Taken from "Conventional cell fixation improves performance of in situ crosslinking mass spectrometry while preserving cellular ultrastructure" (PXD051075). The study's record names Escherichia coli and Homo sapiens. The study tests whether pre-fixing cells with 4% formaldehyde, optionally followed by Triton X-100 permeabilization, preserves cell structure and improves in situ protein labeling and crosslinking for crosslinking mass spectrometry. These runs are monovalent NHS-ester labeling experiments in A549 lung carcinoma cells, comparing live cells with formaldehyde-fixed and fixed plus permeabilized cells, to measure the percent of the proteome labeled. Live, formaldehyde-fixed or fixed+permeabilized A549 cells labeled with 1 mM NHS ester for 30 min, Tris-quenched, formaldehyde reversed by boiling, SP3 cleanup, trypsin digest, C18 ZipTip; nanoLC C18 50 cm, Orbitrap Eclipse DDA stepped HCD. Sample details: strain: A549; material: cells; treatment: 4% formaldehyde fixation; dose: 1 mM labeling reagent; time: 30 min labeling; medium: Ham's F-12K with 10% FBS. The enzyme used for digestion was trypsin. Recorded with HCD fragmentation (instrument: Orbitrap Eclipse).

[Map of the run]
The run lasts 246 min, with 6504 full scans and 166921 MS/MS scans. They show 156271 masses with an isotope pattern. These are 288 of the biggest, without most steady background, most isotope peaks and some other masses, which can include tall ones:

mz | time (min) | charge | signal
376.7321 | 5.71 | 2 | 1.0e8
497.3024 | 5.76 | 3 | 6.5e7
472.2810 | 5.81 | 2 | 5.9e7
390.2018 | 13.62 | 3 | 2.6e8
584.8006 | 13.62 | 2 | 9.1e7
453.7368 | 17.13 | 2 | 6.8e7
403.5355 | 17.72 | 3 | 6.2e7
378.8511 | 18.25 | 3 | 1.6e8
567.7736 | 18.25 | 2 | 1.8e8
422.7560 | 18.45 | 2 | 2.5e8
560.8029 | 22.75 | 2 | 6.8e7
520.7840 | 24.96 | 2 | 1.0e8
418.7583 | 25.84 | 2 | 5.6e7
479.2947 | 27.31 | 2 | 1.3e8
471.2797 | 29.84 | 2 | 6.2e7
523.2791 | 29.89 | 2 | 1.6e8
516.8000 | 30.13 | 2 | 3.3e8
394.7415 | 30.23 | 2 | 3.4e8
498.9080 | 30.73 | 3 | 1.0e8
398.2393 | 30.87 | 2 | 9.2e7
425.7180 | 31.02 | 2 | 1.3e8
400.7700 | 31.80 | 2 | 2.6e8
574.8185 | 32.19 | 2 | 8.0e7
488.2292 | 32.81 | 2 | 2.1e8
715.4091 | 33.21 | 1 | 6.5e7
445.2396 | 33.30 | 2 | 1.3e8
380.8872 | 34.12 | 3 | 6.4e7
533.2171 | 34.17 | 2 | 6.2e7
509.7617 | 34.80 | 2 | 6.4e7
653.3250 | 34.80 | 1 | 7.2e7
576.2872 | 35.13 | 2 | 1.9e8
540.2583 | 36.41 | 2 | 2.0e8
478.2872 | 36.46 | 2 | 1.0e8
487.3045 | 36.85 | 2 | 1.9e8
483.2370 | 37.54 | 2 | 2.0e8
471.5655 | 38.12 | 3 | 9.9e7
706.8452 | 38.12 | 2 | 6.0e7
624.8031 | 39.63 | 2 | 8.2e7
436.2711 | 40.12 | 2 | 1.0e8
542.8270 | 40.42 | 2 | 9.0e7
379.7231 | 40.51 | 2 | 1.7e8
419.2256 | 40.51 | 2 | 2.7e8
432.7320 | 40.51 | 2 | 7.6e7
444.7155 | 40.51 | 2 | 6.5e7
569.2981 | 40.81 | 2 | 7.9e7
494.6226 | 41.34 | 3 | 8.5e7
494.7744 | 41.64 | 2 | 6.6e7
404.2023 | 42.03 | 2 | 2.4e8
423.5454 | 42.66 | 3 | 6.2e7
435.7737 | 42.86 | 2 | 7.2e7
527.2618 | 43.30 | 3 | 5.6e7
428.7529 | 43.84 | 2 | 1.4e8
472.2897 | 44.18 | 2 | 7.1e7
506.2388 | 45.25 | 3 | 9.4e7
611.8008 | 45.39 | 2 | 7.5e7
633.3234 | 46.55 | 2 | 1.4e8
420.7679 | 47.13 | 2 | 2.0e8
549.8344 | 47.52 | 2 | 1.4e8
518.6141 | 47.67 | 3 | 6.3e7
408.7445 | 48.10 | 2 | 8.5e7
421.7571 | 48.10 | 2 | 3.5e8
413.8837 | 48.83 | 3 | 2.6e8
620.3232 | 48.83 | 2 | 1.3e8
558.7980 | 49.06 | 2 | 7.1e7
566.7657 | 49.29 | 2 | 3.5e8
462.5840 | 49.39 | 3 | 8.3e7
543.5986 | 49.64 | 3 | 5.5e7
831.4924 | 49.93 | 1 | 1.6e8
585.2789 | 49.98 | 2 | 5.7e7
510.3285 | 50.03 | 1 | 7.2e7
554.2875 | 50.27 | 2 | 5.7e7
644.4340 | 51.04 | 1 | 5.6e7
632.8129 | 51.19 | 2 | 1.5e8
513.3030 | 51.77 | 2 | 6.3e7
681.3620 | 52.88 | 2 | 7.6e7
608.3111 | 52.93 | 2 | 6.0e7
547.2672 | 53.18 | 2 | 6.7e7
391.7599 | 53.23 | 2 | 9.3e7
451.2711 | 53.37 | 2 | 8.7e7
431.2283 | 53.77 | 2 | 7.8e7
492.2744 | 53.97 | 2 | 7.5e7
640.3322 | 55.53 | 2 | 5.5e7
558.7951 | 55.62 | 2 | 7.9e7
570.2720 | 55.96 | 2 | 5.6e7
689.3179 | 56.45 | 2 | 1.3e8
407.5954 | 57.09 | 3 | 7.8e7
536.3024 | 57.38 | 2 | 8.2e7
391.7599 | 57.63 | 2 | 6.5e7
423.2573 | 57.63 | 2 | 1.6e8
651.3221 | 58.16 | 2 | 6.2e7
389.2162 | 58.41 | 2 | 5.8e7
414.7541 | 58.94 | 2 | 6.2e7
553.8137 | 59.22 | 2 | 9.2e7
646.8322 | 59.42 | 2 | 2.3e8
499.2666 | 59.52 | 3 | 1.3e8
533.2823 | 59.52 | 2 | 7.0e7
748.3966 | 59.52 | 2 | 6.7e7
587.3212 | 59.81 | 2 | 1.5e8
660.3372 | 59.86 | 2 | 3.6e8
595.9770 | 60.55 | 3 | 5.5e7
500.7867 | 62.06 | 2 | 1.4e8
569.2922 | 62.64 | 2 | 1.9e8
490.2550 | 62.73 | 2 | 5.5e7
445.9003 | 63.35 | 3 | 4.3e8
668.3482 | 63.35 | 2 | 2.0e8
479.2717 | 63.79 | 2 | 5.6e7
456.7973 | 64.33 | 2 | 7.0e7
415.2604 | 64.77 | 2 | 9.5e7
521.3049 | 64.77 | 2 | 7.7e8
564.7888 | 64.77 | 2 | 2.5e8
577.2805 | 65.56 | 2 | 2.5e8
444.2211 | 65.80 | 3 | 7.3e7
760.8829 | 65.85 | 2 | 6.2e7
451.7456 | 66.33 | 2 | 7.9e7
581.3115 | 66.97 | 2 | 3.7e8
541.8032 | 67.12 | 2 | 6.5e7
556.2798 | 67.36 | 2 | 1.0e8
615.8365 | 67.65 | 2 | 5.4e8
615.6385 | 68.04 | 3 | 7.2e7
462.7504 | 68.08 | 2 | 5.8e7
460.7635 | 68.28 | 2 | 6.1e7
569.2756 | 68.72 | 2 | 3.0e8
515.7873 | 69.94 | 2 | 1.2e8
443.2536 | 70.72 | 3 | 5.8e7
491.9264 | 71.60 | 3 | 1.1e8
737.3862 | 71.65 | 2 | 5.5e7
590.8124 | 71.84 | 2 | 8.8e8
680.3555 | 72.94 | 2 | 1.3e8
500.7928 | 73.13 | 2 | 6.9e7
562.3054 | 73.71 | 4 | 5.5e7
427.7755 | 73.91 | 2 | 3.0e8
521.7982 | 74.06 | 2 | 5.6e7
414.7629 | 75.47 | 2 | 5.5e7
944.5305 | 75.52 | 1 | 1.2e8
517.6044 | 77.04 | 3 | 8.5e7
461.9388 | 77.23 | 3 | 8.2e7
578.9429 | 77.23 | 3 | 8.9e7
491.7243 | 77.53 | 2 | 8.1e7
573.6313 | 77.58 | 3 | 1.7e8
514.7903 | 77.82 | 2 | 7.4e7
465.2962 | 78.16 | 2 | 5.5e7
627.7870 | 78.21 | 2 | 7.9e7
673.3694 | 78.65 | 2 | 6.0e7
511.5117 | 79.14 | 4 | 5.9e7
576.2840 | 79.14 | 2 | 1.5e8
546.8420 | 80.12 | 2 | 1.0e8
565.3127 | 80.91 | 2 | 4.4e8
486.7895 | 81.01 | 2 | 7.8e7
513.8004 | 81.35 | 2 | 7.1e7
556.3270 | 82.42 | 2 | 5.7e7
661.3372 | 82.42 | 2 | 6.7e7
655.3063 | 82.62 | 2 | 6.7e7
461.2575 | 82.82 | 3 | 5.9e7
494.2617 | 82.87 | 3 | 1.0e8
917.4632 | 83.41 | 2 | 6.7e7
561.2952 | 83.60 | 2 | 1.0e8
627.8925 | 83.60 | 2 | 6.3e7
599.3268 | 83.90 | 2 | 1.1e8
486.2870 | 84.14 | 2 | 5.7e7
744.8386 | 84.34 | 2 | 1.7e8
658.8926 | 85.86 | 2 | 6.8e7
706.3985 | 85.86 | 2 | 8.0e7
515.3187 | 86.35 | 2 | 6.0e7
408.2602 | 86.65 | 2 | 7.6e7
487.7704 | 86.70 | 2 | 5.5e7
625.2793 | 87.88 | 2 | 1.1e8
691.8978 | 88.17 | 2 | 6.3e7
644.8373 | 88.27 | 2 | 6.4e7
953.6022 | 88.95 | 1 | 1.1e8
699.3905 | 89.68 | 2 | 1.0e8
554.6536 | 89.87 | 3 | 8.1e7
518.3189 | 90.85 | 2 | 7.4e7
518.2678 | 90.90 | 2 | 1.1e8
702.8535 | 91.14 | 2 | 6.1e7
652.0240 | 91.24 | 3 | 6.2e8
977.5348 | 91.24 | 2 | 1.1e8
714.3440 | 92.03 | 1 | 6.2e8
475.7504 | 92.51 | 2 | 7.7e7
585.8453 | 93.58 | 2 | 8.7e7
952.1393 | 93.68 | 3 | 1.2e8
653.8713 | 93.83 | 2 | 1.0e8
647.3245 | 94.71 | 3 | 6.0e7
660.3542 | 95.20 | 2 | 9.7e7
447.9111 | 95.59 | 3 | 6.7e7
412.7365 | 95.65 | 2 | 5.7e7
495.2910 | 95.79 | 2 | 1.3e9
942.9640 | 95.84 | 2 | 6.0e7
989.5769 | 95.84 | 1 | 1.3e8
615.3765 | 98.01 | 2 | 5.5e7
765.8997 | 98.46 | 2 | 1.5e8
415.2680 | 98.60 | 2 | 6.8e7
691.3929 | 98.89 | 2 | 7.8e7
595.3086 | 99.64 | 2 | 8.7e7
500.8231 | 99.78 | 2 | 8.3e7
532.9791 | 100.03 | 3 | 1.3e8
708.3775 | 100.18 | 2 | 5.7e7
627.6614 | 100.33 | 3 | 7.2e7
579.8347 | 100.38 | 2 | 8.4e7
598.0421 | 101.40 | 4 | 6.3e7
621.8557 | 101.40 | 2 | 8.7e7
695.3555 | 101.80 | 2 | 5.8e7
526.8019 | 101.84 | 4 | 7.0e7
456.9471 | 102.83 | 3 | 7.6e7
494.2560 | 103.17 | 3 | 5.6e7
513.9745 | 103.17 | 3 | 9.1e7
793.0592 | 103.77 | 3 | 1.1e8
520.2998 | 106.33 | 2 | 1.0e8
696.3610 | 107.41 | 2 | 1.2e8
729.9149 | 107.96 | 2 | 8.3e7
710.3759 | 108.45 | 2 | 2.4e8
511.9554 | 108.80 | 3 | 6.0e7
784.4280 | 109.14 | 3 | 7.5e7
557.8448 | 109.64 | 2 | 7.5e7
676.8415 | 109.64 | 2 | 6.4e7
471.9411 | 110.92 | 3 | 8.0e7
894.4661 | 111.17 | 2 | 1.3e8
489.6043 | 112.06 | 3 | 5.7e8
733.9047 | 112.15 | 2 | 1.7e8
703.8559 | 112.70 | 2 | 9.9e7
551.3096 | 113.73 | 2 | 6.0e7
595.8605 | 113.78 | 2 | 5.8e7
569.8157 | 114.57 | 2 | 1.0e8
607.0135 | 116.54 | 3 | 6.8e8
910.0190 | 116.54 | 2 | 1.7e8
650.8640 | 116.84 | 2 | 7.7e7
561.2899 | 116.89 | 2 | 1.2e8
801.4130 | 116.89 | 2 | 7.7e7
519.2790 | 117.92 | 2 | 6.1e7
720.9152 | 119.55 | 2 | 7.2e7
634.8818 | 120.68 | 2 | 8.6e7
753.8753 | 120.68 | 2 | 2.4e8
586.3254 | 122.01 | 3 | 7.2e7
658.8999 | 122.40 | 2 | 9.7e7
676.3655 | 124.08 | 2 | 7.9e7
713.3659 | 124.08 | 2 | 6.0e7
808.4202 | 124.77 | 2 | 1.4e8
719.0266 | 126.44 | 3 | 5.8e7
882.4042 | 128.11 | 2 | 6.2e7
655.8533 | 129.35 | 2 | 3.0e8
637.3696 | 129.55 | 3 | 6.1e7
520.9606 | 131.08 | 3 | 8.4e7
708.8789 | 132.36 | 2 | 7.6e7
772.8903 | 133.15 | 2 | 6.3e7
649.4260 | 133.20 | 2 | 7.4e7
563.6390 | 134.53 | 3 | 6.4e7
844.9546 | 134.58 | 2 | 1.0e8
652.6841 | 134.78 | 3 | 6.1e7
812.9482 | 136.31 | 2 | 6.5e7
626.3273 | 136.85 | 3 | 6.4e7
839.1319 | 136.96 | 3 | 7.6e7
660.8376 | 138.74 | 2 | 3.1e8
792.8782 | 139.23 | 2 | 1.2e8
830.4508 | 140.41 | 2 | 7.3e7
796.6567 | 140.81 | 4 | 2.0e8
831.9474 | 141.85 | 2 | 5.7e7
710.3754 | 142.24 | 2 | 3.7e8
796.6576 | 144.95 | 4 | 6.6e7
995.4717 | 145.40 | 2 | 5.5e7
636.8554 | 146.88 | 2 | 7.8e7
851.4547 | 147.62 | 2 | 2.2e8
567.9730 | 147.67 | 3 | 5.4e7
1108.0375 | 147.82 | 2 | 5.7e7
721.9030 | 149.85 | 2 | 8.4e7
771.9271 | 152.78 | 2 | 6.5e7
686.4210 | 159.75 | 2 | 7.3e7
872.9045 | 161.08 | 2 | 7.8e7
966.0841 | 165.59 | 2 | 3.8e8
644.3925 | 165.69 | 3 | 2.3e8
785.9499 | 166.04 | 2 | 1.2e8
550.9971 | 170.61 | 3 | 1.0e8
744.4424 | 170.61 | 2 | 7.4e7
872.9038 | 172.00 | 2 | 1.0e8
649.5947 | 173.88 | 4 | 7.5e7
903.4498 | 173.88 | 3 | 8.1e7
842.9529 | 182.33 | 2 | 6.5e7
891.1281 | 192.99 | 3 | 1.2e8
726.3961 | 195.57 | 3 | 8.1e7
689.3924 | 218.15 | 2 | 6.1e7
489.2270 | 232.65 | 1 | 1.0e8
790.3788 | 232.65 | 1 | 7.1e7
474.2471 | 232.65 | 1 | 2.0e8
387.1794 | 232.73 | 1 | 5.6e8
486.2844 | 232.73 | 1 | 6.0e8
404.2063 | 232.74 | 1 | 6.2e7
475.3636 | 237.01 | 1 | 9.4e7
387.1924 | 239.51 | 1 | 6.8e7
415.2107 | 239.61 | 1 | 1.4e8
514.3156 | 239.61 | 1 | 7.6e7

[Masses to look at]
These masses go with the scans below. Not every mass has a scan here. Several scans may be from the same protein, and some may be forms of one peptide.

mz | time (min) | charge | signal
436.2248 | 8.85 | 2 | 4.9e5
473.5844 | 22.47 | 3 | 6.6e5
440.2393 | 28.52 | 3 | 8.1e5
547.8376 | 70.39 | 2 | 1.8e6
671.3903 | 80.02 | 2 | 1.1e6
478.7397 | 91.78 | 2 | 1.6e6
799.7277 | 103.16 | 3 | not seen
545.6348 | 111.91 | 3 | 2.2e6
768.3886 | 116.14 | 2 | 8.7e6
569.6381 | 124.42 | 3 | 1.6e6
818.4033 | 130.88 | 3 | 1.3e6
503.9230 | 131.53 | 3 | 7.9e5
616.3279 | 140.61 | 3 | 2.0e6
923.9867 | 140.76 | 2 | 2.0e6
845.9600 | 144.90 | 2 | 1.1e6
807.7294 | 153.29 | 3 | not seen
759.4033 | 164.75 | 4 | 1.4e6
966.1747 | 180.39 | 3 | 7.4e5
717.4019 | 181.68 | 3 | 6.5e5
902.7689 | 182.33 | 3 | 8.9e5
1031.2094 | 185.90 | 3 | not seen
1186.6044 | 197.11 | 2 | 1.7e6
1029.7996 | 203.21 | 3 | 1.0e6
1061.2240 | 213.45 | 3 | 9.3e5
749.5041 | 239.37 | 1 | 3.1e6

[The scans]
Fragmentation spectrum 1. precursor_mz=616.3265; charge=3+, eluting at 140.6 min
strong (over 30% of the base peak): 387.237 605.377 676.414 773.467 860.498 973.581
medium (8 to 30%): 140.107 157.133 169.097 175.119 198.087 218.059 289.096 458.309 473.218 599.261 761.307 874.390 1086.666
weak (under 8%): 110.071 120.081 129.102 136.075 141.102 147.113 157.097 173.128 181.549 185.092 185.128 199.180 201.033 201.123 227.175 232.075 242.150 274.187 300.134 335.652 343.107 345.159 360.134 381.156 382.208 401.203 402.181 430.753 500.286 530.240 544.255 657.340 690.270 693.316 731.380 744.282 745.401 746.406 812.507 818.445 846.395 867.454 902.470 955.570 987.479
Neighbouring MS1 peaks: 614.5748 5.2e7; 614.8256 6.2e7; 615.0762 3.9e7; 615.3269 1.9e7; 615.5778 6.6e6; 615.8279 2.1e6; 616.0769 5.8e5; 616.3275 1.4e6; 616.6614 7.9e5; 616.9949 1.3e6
Peptide call: GC[+57.0215]ALQC[+57.0215]AILSPAFK[+56.0262]VR
Certainty: 90%
Alternatives: none
Labelled peaks: 773.467 y6, 860.498 y7, 387.237 y6^2, 973.581 y8, 676.414 y5, 605.377 y4, 761.307 b7, 289.096 b3, 874.390 b8, 175.119 y1, 218.059 b2, 473.218 C[+57.0215]ALQ internal, 458.309 y3, 169.097 PA internal, 1086.666 y9, 157.133 AL-28 internal, 430.753 y7^2, 141.102 PA-28 internal, 201.123 LS internal, 402.181 b4, 120.081 Imm-F, 345.159 C[+57.0215]AL internal, 185.128 AL internal, 690.270 b6, 530.240 b5, 173.128 LS-28 internal, 242.150 LQ internal, 199.180 IL-28 internal, 955.570 y8-18, 274.187 y2, 744.282 b7-17, 157.097 SP-28 internal, 232.075 C[+57.0215]A internal, 360.134 QC[+57.0215]A internal, 500.286 PAFK[+56.0262] internal, 185.092 SP internal, 987.479 b9, 227.175 IL internal, 846.395 a8

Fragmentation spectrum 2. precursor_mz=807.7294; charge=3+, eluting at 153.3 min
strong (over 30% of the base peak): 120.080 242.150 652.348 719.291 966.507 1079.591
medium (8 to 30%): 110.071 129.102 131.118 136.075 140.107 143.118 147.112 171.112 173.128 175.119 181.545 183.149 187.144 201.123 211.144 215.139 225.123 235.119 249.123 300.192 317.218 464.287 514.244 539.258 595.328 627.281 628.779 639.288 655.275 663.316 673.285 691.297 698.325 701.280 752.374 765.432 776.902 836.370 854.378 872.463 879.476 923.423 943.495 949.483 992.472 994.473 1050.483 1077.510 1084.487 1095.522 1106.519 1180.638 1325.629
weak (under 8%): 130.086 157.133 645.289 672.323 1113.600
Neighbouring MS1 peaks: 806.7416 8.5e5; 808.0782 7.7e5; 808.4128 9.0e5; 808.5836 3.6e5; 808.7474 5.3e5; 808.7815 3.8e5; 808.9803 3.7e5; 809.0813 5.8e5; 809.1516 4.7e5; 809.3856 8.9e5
Peptide call: LSGEYEK[+56.0262]FVSEDDRNSFTLK with an M+1 precursor
Certainty: 30%
Alternatives: something unlisted [70%]
Labelled peaks: 120.080 Imm-F, 136.075 Imm-Y, 663.316 b11^2, 129.102 y1-18, 147.112 y1, 201.123 b2, 1325.629 b11, 992.472 b8-18, 173.128 a2, 130.086 y1-17

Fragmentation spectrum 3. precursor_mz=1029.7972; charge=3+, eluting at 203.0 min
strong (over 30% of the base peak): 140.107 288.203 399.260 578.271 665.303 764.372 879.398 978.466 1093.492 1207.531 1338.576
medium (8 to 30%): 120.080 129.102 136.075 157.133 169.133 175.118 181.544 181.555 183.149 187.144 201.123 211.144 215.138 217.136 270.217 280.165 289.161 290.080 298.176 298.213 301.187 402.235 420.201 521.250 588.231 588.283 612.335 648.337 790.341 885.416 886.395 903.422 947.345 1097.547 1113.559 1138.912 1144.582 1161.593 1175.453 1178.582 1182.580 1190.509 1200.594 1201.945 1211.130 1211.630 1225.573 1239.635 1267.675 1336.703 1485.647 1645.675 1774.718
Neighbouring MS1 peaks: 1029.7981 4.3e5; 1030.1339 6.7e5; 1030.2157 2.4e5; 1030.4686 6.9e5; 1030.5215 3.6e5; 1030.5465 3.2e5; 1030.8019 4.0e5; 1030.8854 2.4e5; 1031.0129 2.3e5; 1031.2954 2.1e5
Peptide call: LMSANASDLPLSIEC[+57.0215]FMNDVDVSGTMNR
Certainty: 99%
Alternatives: none
Labelled peaks: 665.303 y6, 879.398 y8, 1207.531 y11, 978.466 y9, 764.372 y7, 1338.576 y12, 578.271 y5, 1093.492 y10, 903.422 b9, 120.080 Imm-F, 1485.647 y13, 175.118 y1, 280.165 PLS-18 internal, 790.341 b8, 1645.675 y14, 298.176 PLS internal, 201.123 LS internal, 886.395 b9-17, 420.201 y3, 1190.509 y11-17, 1113.559 b11, 211.144 LP internal, 885.416 b9-18, 289.161 y2, 521.250 y4, 1182.580 b12-18, 183.149 LP-28 internal, 290.080 EC[+57.0215] internal, 1774.718 y15, 217.136 a2, 588.283 b6, 1200.594 b12

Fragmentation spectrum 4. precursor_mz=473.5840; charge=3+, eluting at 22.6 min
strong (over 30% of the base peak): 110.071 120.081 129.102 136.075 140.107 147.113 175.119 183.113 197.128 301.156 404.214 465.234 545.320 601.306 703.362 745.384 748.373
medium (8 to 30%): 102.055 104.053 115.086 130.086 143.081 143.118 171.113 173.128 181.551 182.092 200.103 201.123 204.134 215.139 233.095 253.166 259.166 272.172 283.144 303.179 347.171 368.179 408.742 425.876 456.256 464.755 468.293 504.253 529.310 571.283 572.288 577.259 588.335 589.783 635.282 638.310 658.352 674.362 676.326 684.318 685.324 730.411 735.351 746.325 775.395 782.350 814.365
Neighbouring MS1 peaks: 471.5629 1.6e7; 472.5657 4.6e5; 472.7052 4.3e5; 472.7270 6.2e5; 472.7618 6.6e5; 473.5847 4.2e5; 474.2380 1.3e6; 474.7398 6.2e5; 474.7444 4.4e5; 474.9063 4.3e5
Peptide call: IRFQESEERPK
Certainty: 99%
Alternatives: none
Labelled peaks: 120.081 Imm-F, 129.102 y1-18, 745.384 y6, 545.320 b4, 147.113 y1, 529.310 y4, 658.352 y5, 102.055 Imm-E, 130.086 y1-17, 674.362 b5, 253.166 b2-17
Further peaks fit a co-eluting peptide: QAFPNTNR (2+), giving 175.119 y1, 200.103 b2, 347.171 b3, 504.253 y4, 601.306 y5, 748.373 y6

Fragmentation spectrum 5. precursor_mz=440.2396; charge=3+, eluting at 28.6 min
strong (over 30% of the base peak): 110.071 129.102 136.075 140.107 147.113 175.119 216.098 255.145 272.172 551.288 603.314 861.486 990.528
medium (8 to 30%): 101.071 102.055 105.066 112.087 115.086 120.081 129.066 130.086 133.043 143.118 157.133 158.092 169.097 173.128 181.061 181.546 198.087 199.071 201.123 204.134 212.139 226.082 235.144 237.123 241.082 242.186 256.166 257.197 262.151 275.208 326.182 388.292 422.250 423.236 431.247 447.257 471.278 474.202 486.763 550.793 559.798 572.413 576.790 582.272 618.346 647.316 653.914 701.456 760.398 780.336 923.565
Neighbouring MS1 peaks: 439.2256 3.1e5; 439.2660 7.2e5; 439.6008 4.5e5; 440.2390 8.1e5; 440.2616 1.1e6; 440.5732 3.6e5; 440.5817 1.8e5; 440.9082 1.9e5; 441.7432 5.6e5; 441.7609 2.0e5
Peptide call: LSQEC[+57.0215]EK[+56.0262]LKK
Certainty: 90%
Alternatives: none
Labelled peaks: 129.102 y1-18, 147.113 y1, 990.528 y7, 603.314 y9^2, 551.288 y8-17^2, 861.486 y6, 173.128 a2, 275.208 y2, 201.123 b2, 130.086 y1-17, 550.793 y8-18^2, 101.071 Imm-Q, 572.413 y4, 388.292 y3, 701.456 y5, 474.202 C[+57.0215]EK[+56.0262] internal, 102.055 Imm-E, 431.247 y6^2, 486.763 y7-18^2, 133.043 Imm-C(cam), 559.798 y8^2, 257.197 y2-18

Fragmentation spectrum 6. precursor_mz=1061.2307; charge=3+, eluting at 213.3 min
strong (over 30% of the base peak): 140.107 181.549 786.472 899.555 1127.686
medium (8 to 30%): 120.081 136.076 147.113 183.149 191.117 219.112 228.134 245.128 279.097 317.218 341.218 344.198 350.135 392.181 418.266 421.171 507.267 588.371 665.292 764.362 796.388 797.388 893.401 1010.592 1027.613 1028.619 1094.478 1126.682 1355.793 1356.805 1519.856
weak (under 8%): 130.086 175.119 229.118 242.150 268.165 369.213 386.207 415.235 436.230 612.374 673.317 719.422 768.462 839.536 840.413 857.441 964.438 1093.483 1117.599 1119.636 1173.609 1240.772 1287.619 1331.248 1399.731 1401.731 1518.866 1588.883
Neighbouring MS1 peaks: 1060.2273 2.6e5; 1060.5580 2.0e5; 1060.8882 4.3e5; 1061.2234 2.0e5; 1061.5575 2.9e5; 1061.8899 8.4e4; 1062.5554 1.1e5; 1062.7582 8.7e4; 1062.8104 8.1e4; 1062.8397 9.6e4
Peptide call: AFSDPFVEAEK[+56.0262]SNLAYDIVQLPTGLTGIK with an M+2 precursor
Certainty: 90%
Alternatives: none
Labelled peaks: 786.472 y8, 899.555 y9, 1127.686 y11 iso1, 1028.619 y10 iso1, 1126.682 y11, 764.362 b7, 418.266 y4, 228.134 NL internal, 1027.613 y10, 893.401 b8, 191.117 a2, 136.076 Imm-Y, 1010.592 y10-17, 350.135 FSD internal, 796.388 b14^2, 147.113 y1, 219.112 b2, 120.081 Imm-F, 344.198 PFV internal, 588.371 y6, 245.128 PF internal, 665.292 b6, 421.171 b4, 341.218 IVQ internal, 392.181 YDI internal, 317.218 y3, 1094.478 b10 iso1, 279.097 YD internal, 130.086 y1-17, 1588.883 y15, 369.213 LPTG internal, 229.118 VE internal, 242.150 QL internal, 1093.483 b10, 964.438 b9, 673.317 PFVEAE internal, 768.462 y8-18

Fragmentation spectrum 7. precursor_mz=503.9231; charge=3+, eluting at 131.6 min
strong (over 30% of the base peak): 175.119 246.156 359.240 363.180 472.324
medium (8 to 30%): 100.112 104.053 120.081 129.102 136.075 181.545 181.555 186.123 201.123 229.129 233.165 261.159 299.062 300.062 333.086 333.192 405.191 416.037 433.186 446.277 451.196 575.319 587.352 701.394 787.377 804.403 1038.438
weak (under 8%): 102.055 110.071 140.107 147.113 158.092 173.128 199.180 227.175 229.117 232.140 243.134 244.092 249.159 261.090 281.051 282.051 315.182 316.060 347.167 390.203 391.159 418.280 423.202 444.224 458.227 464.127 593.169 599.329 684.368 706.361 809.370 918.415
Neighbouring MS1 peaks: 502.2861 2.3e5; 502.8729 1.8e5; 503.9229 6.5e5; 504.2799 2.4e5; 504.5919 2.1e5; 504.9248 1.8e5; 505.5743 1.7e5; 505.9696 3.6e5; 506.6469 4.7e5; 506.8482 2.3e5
Peptide call: GKFLEMCNDLLAR
Certainty: 99%
Alternatives: none
Labelled peaks: 359.240 y3, 246.156 y2, 472.324 y4, 175.119 y1, 587.352 y5, 120.081 Imm-F, 804.403 y7, 701.394 y6, 186.123 b2, 575.319 b5, 1038.438 b9, 233.165 FL-28 internal, 787.377 y7-17, 405.191 b7^2, 261.159 FL internal, 104.053 Imm-M, 201.123 DL-28 internal, 446.277 b4, 229.129 y2-17, 333.192 b3, 333.086 CND internal, 199.180 LL-28 internal, 390.203 FLE internal, 158.092 y1-17, 706.361 b6, 464.127 MCND internal, 684.368 y6-17, 243.134 LE internal, 315.182 b3-18, 102.055 Imm-E, 418.280 a4, 229.117 DL internal, 918.415 y8-17, 809.370 b7, 227.175 LL internal, 261.090 EM internal

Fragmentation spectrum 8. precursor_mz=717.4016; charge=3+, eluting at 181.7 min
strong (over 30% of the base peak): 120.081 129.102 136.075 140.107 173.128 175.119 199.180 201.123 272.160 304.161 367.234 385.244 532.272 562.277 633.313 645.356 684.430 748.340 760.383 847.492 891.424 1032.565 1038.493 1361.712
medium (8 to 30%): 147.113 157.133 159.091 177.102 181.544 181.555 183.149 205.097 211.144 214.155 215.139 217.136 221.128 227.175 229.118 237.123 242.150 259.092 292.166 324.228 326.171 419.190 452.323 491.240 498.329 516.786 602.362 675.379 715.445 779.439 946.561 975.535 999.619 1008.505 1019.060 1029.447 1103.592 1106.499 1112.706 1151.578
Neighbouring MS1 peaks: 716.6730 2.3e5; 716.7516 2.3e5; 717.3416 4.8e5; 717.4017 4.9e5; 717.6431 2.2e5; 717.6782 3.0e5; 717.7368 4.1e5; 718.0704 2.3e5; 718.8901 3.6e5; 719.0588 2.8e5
Peptide call: ISK[+56.0262]IYKPLLFMDLLDER
Certainty: 90%
Alternatives: none
Labelled peaks: 760.383 y6, 120.081 Imm-F, 304.161 y2, 891.424 y7, 136.075 Imm-Y, 1038.493 y8, 1361.712 y11, 367.234 b3-18, 645.356 y5, 385.244 b3, 175.119 y1, 272.160 SK[+56.0262] internal, 173.128 a2, 532.272 y4, 199.180 LL-28 internal, 201.123 b2, 498.329 b4, 1019.060 y16^2, 292.166 YK internal, 324.228 PLL internal, 183.149 PL-28 internal, 227.175 LL internal, 1112.706 b9, 999.619 b8, 211.144 PL internal, 229.118 DL internal, 1151.578 y9, 419.190 y3, 975.535 y15^2, 452.323 KPLL internal

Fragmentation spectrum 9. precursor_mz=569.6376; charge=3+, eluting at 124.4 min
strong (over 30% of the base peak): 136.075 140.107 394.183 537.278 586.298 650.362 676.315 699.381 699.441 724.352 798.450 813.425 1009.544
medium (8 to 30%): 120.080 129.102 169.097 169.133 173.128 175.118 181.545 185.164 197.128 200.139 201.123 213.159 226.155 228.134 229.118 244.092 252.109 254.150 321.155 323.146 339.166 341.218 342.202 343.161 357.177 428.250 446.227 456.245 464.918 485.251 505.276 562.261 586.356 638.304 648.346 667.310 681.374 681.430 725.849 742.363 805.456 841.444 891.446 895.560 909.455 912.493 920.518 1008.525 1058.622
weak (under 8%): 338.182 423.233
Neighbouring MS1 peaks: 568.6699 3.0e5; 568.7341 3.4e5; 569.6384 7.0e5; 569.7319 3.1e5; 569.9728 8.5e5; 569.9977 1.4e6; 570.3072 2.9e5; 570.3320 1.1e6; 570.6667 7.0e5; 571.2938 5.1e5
Peptide call: NHAAPFSK[+56.0262]VLTFYR
Certainty: 90%
Alternatives: none
Labelled peaks: 699.381 y5, 798.450 y6, 586.298 y4, 394.183 b4, 136.075 Imm-Y, 120.080 Imm-F, 909.455 b8, 638.304 b6, 323.146 b3, 175.118 y1, 485.251 y3, 252.109 b2, 446.227 b8-18^2, 891.446 b8-18, 321.155 y2-17, 681.374 y5-18, 1008.525 b9, 338.182 y2

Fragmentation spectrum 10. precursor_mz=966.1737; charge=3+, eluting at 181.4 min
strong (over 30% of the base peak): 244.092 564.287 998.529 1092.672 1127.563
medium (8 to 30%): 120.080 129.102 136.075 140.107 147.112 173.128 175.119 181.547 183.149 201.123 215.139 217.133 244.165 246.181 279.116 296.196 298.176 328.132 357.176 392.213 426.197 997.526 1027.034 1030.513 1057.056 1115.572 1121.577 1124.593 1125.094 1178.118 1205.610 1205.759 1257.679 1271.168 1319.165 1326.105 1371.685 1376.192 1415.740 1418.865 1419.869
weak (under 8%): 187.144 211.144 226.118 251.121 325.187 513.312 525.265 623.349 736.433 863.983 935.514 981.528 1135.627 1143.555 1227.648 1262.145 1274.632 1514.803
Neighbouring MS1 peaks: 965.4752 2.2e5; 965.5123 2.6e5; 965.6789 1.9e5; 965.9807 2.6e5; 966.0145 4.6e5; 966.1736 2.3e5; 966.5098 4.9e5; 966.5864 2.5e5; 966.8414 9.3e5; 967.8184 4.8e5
Peptide call: SLPLPNDK[+56.0262]TLLYNPFPPTNESDVIR
Certainty: 35%
Alternatives: DQLSVLENGVDIVVGTPGRLDDLVSTGK [10%]; something unlisted [55%]
Labelled peaks, taking the likeliest candidate: 1127.563 y10, 564.287 y10^2, 136.075 Imm-Y, 1030.513 y9, 201.123 b2, 1371.685 y12, 120.080 Imm-F, 298.176 b3, 175.119 y1, 173.128 a2, 1135.627 b10, 325.187 LPN internal, 1274.632 y11

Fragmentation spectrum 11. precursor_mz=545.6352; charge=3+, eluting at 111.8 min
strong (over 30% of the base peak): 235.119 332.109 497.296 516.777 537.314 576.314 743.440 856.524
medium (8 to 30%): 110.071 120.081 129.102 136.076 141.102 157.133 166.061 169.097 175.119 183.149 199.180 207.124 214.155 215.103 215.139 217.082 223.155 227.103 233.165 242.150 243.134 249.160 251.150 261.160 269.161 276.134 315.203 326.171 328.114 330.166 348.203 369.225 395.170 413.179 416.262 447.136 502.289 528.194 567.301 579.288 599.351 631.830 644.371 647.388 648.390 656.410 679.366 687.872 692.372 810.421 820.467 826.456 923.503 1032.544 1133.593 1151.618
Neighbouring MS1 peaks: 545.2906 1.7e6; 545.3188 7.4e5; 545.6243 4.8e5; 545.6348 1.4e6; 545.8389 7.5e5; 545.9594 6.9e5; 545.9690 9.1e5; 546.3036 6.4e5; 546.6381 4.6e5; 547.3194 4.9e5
Peptide call: LFQITPDKIQFER
Certainty: 99%
Alternatives: none
Labelled peaks: 516.777 y8^2, 233.165 a2, 120.081 Imm-F, 567.301 y9^2, 1032.544 y8, 175.119 y1, 679.366 y11-17^2, 579.288 y4, 692.372 y5, 820.467 y6, 687.872 y11^2, 261.160 b2, 1133.593 y9

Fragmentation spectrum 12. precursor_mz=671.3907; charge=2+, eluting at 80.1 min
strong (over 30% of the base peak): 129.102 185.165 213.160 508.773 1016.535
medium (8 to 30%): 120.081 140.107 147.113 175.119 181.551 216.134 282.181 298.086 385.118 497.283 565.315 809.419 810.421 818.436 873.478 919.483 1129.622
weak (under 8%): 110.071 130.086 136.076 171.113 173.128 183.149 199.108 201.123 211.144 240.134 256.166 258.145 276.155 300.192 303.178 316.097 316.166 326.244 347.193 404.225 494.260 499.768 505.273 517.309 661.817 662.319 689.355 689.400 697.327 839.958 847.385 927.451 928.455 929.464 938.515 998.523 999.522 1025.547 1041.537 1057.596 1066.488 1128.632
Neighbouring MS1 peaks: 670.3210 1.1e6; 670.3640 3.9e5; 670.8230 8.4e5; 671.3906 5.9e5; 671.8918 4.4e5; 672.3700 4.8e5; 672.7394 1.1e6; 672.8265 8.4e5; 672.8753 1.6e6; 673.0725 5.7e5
Peptide call: IVLPTEK[+56.0262]TTGAR
Certainty: 90%
Alternatives: none
Labelled peaks: 1016.535 y9, 508.773 y9^2, 213.160 b2, 185.165 a2, 1129.622 y10, 565.315 y10^2, 919.483 y8, 818.436 y7, 175.119 y1, 505.273 y5, 499.768 y9-18^2, 689.400 y6, 199.108 PT internal, 171.113 PT-28 internal, 404.225 y4, 326.244 b3, 303.178 y3, 999.522 y9-18 iso1, 998.523 y9-18, 183.149 LP-28 internal, 211.144 LP internal

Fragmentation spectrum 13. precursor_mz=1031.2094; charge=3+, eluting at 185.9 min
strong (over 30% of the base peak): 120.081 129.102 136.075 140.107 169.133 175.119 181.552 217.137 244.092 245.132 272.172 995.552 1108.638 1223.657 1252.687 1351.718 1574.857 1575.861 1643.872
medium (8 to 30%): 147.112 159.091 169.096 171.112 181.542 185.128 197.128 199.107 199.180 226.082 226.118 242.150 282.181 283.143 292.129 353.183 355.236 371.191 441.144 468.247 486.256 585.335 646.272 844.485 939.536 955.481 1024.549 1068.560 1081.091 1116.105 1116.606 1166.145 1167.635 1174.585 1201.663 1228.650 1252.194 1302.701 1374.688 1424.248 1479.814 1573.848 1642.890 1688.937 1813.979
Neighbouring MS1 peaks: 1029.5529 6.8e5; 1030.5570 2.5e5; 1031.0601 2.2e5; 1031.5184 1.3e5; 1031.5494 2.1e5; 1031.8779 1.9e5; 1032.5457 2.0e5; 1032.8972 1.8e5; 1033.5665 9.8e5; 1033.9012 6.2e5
Peptide call: LMNETTAVALAYGIYK[+57.0215]QDLPALEEKPR
Certainty: 70%
Alternatives: something unlisted [30%]
Labelled peaks: 136.075 Imm-Y, 1252.687 y22^2 iso1, 217.137 a2, 175.119 y1, 1643.872 y13, 272.172 y2, 245.132 b2, 1081.091 y18^2, 1116.606 y19^2, 1302.701 y23^2, 282.181 LPA internal, 1024.549 y17^2, 1424.248 y25^2, 1252.194 y22^2, 1166.145 y20^2, 1813.979 y15, 242.150 AVA internal, 355.236 AVAL internal, 1201.663 y21^2, 292.129 AYG internal, 1167.635 y10, 939.536 y8

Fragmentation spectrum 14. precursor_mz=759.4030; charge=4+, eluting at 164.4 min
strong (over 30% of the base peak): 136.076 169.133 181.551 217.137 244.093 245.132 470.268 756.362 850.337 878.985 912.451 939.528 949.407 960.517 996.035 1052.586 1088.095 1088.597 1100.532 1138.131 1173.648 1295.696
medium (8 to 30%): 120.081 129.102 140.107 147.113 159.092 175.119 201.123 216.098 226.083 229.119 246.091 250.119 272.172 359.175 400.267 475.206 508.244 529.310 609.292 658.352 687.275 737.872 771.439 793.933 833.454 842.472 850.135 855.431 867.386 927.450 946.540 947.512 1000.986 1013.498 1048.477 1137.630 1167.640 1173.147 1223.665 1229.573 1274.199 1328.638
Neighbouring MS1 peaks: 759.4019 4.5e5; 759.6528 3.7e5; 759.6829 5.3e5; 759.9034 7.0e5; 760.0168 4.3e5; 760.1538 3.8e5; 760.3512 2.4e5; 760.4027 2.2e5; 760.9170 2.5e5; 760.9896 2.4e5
Peptide call: LMNETTAVALAYGIYKQDLPALEEKPR
Certainty: 99%
Alternatives: none
Labelled peaks: 939.528 y8, 217.137 a2, 1088.597 y19^2 iso1, 1088.095 y19^2, 136.076 Imm-Y, 244.093 NE internal, 1138.131 y20^2 iso1, 470.268 y8^2, 878.985 y15^2, 960.517 y16^2, 996.035 y17^2, 1052.586 y18^2, 1173.648 y21^2 iso1, 245.132 b2, 1295.696 y11, 658.352 y5, 1223.665 y22^2, 1137.630 y20^2, 1274.199 y23^2, 1167.640 y10, 1173.147 y21^2, 216.098 NE-28 internal, 529.310 y4, 771.439 y6, 842.472 y7, 226.083 NE-18 internal, 793.933 y13^2, 175.119 y1, 229.119 DL internal, 201.123 DL-28 internal, 359.175 b3, 246.091 MN internal, 272.172 y2, 400.267 y3

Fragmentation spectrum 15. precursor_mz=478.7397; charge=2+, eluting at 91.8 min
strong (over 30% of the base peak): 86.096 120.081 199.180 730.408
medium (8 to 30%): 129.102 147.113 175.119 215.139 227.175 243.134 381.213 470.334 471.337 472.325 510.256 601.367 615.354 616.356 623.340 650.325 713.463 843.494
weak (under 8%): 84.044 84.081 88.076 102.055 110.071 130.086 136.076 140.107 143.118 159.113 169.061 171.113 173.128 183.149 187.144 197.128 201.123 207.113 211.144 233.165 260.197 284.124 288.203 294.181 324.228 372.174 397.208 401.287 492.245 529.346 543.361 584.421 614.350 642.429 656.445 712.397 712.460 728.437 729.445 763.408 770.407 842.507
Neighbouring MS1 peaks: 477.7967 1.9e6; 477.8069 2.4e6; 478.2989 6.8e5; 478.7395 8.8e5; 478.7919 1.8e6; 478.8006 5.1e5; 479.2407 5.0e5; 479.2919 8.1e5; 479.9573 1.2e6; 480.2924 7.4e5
Peptide call: EGFLESFK
Certainty: 99%
Alternatives: none
Labelled peaks: 86.096 Imm-L/I, 120.081 Imm-F, 510.256 y4, 147.113 y1, 381.213 y3, 623.340 y5, 129.102 y1-18, 492.245 y4-18, 84.081 Imm-K-17, 102.055 a1, 130.086 y1-17, 84.044 Imm-E-18, 294.181 y2, 169.061 b2-18, 770.407 y6
Further peaks fit a co-eluting peptide: LLEEALLR (2+), giving 175.119 y1, 227.175 b2, 288.203 y2, 401.287 y3, 472.325 y4, 601.367 y5, 730.408 y6, 843.494 y7

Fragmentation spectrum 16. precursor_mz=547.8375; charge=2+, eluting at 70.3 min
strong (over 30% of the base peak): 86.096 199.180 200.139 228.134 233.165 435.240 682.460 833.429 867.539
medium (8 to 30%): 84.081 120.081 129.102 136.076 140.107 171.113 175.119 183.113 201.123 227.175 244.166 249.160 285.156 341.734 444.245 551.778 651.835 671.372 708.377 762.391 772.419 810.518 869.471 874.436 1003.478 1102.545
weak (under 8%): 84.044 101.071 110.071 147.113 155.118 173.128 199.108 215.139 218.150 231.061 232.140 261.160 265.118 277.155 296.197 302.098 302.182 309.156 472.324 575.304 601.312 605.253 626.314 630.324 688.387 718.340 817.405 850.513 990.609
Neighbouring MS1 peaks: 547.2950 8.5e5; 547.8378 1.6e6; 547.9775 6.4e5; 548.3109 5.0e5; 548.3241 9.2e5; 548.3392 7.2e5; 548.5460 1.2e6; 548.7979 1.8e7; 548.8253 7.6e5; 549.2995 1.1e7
Peptide call: NLGQPIK[+56.0262]IR
Certainty: 90%
Alternatives: none
Labelled peaks: 682.460 y5, 86.096 Imm-L/I, 200.139 a2, 867.539 y7, 228.134 b2, 175.119 y1, 341.734 y5^2, 171.113 LG internal, 285.156 b3, 810.518 y6, 850.513 y7-17, 101.071 Imm-Q, 84.044 Imm-Q-17, 472.324 y3

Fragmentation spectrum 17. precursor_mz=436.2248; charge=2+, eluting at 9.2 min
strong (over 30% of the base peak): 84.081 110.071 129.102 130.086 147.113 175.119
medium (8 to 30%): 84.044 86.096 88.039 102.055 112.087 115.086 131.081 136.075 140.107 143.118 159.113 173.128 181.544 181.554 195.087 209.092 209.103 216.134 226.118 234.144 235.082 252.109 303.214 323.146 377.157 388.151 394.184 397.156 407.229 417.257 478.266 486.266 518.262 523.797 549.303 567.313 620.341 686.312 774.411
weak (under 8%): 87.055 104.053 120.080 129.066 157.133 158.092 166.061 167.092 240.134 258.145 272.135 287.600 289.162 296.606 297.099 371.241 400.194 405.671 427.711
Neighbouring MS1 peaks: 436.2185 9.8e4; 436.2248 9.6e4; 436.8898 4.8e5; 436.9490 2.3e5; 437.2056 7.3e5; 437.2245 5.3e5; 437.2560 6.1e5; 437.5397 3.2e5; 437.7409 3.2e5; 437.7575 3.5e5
Relative to scan 9, the neutral mass is about 835.46 Da lighter. Shared peaks include that scan's b2, b3 and b4.
Peptide call: NHAAPFSK
Certainty: 99%
Alternatives: none
Labelled peaks: 84.081 Imm-K-17, 129.102 y1-18, 147.113 y1, 110.071 Imm-H, 130.086 y1-17, 252.109 b2, 235.082 b2-17, 478.266 y4, 234.144 y2, 394.184 b4, 620.341 y6, 549.303 y5, 216.134 y2-18, 377.157 b4-17, 323.146 b3, 87.055 a1, 427.711 parent-17^2, 120.080 Imm-F, 240.134 AAP internal

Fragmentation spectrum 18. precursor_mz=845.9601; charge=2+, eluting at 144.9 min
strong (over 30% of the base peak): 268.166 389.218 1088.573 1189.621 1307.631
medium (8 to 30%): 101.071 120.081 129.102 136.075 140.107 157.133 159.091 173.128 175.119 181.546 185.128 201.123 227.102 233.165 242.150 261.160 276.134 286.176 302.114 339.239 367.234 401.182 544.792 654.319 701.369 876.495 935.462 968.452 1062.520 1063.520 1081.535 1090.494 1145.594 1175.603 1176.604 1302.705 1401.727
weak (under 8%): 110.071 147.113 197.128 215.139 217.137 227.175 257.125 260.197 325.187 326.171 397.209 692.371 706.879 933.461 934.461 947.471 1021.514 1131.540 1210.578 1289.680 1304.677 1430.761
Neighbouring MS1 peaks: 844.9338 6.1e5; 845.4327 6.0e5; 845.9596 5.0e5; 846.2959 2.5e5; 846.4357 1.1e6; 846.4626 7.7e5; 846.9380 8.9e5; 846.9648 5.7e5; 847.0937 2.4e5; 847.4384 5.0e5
Relative to scan 11, the neutral mass is about 56.02 Da heavier. Recurring here: scan 11's b2, y1 and y5. Moved by the same mass, divided by the ion's charge: scan 11's y6 to 876.495, y8 to 1088.573, y8^2 to 544.792, y9 to 1189.621.
Peptide call: LFQITPDK[+56.0262]IQFER
Certainty: 90%
Alternatives: none
Labelled peaks: 1088.573 y8, 1189.621 y9, 389.218 b3, 1302.705 y10, 175.119 y1, 120.081 Imm-F, 876.495 y6, 233.165 a2, 261.160 b2, 544.792 y8^2, 101.071 Imm-Q, 397.209 PDK[+56.0262] internal, 1430.761 y11, 706.879 y11-18^2, 692.371 y5

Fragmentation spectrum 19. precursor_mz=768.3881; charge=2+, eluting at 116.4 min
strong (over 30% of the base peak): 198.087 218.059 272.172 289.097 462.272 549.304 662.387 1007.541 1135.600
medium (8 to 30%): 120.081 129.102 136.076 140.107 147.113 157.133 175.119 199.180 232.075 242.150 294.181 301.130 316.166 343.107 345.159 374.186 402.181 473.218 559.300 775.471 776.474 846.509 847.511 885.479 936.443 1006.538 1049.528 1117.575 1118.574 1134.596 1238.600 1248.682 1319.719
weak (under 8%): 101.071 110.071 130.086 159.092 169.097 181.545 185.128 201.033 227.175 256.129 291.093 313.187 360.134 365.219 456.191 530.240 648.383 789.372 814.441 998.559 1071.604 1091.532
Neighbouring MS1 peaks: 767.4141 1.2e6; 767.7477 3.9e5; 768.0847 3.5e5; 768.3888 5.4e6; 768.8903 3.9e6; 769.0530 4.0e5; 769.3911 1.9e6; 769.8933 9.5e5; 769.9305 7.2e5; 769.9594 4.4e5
Compared with scan 1, the neutral mass is about 311.20 Da lighter. The peaks in common include that scan's b2, b3, b4 and b5. Shifted by that mass: that scan's y3 to 147.113 (y1 here), y4 to 294.181 (y2 here), y5 to 365.219 (y3 here), y6 to 462.272 (y4 here), y7 to 549.304 (y5 here).
Peptide call: GC[+57.0215]ALQC[+57.0215]AILSPAFK
Certainty: 99%
Alternatives: none
Labelled peaks: 289.097 b3, 462.272 y4, 549.304 y5, 218.059 b2, 662.387 y6, 1006.538 y9, 294.181 y2, 402.181 b4, 846.509 y8, 129.102 y1-18, 775.471 y7, 1134.596 y10, 232.075 C[+57.0215]A internal, 345.159 C[+57.0215]AL internal, 147.113 y1, 242.150 LQ internal, 1117.575 y10-17, 374.186 a4, 120.081 Imm-F, 199.180 IL-28 internal, 157.133 AL-28 internal, 316.166 PAF internal, 473.218 C[+57.0215]ALQ internal, 185.128 AL internal, 169.097 PA internal, 313.187 ALQ internal, 365.219 y3, 227.175 IL internal, 530.240 b5, 101.071 Imm-Q, 256.129 SPA internal, 360.134 QC[+57.0215]A internal, 130.086 y1-17

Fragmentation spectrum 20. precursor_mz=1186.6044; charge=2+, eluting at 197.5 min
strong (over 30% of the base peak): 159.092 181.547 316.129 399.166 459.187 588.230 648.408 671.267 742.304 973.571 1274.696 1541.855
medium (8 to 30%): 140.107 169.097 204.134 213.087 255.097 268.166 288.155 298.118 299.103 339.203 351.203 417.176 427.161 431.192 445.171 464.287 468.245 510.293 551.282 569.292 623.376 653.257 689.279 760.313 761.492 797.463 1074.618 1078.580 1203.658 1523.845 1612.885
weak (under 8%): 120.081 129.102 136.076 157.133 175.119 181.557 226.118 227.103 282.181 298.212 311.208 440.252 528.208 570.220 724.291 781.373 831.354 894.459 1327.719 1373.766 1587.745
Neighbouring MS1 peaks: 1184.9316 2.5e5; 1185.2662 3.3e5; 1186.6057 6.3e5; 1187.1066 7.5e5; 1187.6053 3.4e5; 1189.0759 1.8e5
Peptide call: unassigned

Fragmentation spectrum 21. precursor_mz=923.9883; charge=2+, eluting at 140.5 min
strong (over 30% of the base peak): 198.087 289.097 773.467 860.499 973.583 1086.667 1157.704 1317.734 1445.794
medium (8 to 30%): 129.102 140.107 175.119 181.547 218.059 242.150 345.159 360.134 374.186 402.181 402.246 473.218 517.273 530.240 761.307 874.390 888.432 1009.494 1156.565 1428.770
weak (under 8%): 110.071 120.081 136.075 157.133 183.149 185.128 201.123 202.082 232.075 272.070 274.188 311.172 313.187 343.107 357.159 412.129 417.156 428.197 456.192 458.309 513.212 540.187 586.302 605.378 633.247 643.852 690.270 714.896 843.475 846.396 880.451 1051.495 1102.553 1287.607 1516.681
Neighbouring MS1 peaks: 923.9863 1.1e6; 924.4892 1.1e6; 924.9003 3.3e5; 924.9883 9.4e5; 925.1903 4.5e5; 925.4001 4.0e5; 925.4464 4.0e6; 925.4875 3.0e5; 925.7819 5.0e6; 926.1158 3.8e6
The same neutral mass as scan 1, at another charge and at about the same time. Recurring here: that scan's y1, y2, y3, y4, y6, y7, y8 and y9.
Peptide call: GC[+57.0215]ALQC[+57.0215]AILSPAFK[+56.0262]VR
Certainty: 90%
Alternatives: none
Labelled peaks: 973.583 y8, 860.499 y7, 773.467 y6, 1317.734 y11, 289.097 b3, 1086.667 y9, 1157.704 y10, 1445.794 y12, 402.181 b4, 175.119 y1, 218.059 b2, 473.218 C[+57.0215]ALQ internal, 345.159 C[+57.0215]AL internal, 530.240 b5, 242.150 LQ internal, 360.134 QC[+57.0215]A internal, 1428.770 y12-17, 374.186 a4, 761.307 b7, 874.390 b8, 313.187 ALQ internal, 157.133 AL-28 internal, 458.309 y3, 185.128 AL internal, 274.188 y2, 605.378 y4, 232.075 C[+57.0215]A internal, 843.475 y7-17, 120.081 Imm-F, 201.123 LS internal, 690.270 b6, 513.212 b5-17, 846.396 a8

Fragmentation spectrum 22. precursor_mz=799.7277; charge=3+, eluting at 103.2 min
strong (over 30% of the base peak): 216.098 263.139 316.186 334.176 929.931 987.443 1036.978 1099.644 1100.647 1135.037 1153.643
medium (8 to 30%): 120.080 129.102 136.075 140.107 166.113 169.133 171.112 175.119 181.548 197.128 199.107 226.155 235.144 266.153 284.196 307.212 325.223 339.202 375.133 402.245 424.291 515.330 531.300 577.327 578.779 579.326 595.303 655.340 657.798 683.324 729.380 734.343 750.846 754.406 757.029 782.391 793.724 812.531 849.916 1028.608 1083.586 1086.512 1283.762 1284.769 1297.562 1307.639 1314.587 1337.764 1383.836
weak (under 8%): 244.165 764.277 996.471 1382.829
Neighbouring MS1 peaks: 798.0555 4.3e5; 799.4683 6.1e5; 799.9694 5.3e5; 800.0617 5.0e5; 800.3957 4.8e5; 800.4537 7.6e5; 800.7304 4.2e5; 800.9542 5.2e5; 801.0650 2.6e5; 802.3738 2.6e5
Peptide call: KPVVDC[+57.0215]VVSVPC[+57.0215]FYTDAERR
Certainty: 99%
Alternatives: none
Labelled peaks: 1036.978 y17^2, 1135.037 y19^2, 929.931 y15^2, 987.443 y16^2, 175.119 y1, 1086.512 y18^2, 793.724 parent-18^3, 657.798 y10^2, 266.153 y4^2, 307.212 b3-18, 1297.562 y10-17, 136.075 Imm-Y, 325.223 b3, 757.029 y19^3, 849.916 y14^2, 424.291 b4, 750.846 y12^2, 226.155 b2, 531.300 y4, 1083.586 b10, 1314.587 y10, 120.080 Imm-F, 166.113 y2^2, 375.133 VDC[+57.0215] internal

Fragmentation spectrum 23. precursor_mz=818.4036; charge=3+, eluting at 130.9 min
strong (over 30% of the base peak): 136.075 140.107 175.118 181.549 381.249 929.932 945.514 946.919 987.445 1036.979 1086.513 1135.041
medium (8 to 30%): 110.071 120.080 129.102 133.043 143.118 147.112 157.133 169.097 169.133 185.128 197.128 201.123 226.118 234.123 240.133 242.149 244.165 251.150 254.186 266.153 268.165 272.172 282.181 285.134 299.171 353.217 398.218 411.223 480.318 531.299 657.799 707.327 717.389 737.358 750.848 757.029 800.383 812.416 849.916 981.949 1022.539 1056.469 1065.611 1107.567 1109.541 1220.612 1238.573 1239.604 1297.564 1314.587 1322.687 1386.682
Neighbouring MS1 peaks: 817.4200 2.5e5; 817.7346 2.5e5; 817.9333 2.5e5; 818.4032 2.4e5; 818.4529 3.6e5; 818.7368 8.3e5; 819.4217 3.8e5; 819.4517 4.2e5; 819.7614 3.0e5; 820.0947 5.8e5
Against scan 22, this peptide measures about 56.03 Da heavier. The peaks in common include scan 22's y12^2, y14^2, y15^2, y16^2, y17^2, y18^2, y19^2 and y19^3. Moved by the same mass: scan 22's b2 to 282.181, b3 to 381.249, b4 to 480.318.
Peptide call: K[+56.0262]PVVDC[+57.0215]VVSVPC[+57.0215]FYTDAERR
Certainty: 85%
Alternatives: something unlisted [15%]
Labelled peaks: 1036.979 y17^2, 987.445 y16^2, 381.249 b3, 1135.041 y19^2, 929.932 y15^2, 1086.513 y18^2, 136.075 Imm-Y, 175.118 y1, 800.383 y13^2, 757.029 y19^3, 657.799 y10^2, 197.128 PV internal, 282.181 b2, 157.133 a1, 1314.587 y10, 750.848 y12^2, 1297.564 y10-17, 169.133 PV-28 internal, 849.916 y14^2, 120.080 Imm-F, 266.153 y4^2, 531.299 y4, 480.318 b4, 1022.539 b9-18, 254.186 a2, 133.043 Imm-C(cam), 737.358 b6-18, 411.223 PVVD internal, 707.327 y11^2

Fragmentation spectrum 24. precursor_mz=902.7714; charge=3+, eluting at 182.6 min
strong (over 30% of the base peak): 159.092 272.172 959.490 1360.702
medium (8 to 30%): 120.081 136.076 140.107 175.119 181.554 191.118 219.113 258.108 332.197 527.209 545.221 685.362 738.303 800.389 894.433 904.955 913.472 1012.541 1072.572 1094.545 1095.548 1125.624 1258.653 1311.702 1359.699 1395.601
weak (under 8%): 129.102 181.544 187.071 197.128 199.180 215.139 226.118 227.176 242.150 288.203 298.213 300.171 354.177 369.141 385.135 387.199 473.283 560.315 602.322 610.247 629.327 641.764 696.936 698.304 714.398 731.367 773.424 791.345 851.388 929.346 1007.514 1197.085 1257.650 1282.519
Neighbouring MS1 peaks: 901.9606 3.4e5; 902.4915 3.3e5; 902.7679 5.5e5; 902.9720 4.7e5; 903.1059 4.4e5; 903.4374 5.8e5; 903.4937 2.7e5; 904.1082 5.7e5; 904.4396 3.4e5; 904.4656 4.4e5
Peptide call: EAGEASPGDDPQQLWLVLDGIQDPR
Certainty: 99%
Alternatives: none
Labelled peaks: 272.172 y2, 159.092 Imm-W, 685.362 y6, 913.472 y8, 800.389 y7, 1012.541 y9, 175.119 y1, 1125.624 y10, 1395.601 b14, 545.221 b6, 1311.702 y11, 258.108 b3, 527.209 b6-18, 354.177 PQQ internal, 385.135 PGDD internal, 369.141 b4-18, 1282.519 b13, 387.199 y3, 929.346 b10, 610.247 PGDDPQ internal
Further peaks fit a co-eluting peptide: YFTQGNC[+57.0215]VNLTEALSLYEEQLGR (3+), giving 473.283 y4, 602.322 y5, 731.367 y6, 894.433 y7, 1007.514 y8, 1094.545 y9

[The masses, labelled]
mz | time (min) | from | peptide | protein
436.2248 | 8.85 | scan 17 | NHAAPFSK | HSPA4 (or a close relative)
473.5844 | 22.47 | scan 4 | IRFQESEERPK | HSPA4
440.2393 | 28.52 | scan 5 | LSQEC[+57.0215]EK[+56.0262]LKK | HSPA4
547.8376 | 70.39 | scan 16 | NLGQPIK[+56.0262]IR | HSPA4
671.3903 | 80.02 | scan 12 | IVLPTEK[+56.0262]TTGAR | DNTTIP2
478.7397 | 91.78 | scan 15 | EGFLESFK | OXA1L
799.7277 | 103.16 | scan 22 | KPVVDC[+57.0215]VVSVPC[+57.0215]FYTDAERR | HSPA4
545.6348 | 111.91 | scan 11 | LFQITPDKIQFER | UTP4
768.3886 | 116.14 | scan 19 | GC[+57.0215]ALQC[+57.0215]AILSPAFK | HSPA4 (or a close relative)
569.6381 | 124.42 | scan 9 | NHAAPFSK[+56.0262]VLTFYR | HSPA4
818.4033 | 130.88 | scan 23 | K[+56.0262]PVVDC[+57.0215]VVSVPC[+57.0215]FYTDAERR | HSPA4
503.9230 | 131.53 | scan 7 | GKFLEMCNDLLAR | HSPA4
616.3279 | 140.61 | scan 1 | GC[+57.0215]ALQC[+57.0215]AILSPAFK[+56.0262]VR | HSPA4 (or a close relative)
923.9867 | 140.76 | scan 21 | GC[+57.0215]ALQC[+57.0215]AILSPAFK[+56.0262]VR | HSPA4 (or a close relative)
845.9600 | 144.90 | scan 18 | LFQITPDK[+56.0262]IQFER | UTP4
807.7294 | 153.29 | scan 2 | LSGEYEK[+56.0262]FVSEDDRNSFTLK with an M+1 precursor (only a guess) | HSPA4, if the peptide is right
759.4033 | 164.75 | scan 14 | LMNETTAVALAYGIYKQDLPALEEKPR | HSPA4
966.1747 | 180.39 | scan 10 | SLPLPNDK[+56.0262]TLLYNPFPPTNESDVIR (only a guess) | UTP4, if the peptide is right
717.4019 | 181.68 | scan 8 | ISK[+56.0262]IYKPLLFMDLLDER | UTP4
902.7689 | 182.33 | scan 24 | EAGEASPGDDPQQLWLVLDGIQDPR | MRM1
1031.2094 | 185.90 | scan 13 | LMNETTAVALAYGIYK[+57.0215]QDLPALEEKPR (uncertain) | HSPA4, if the peptide is right
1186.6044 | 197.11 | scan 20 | not assigned | -
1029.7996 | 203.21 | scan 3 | LMSANASDLPLSIEC[+57.0215]FMNDVDVSGTMNR | HSPA4
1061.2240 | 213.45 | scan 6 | AFSDPFVEAEK[+56.0262]SNLAYDIVQLPTGLTGIK with an M+2 precursor | HSPA4
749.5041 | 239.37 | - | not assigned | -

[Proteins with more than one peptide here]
- Scans 1, 3, 4, 5, 6, 7, 9, 14, 16, 17, 19, 21, 22 and 23: 12 peptides of Heat shock 70 kDa protein 4 (HSPA4, P34932). These scans cover residues 74-102, 135-154, 170-196, 266-316, 375-390, 423-436 and 680-697 of its 840 residues. 3 of the peptides could also come from a close relative. Scans 2 and 13 may belong here too.
- Scans 8, 11 and 18: 2 peptides of U3 small nucleolar RNA-associated protein 4 homolog (UTP4, Q969X6). These scans cover residues 127-139 and 643-659 of its 686 residues. Scan 10 may belong here too.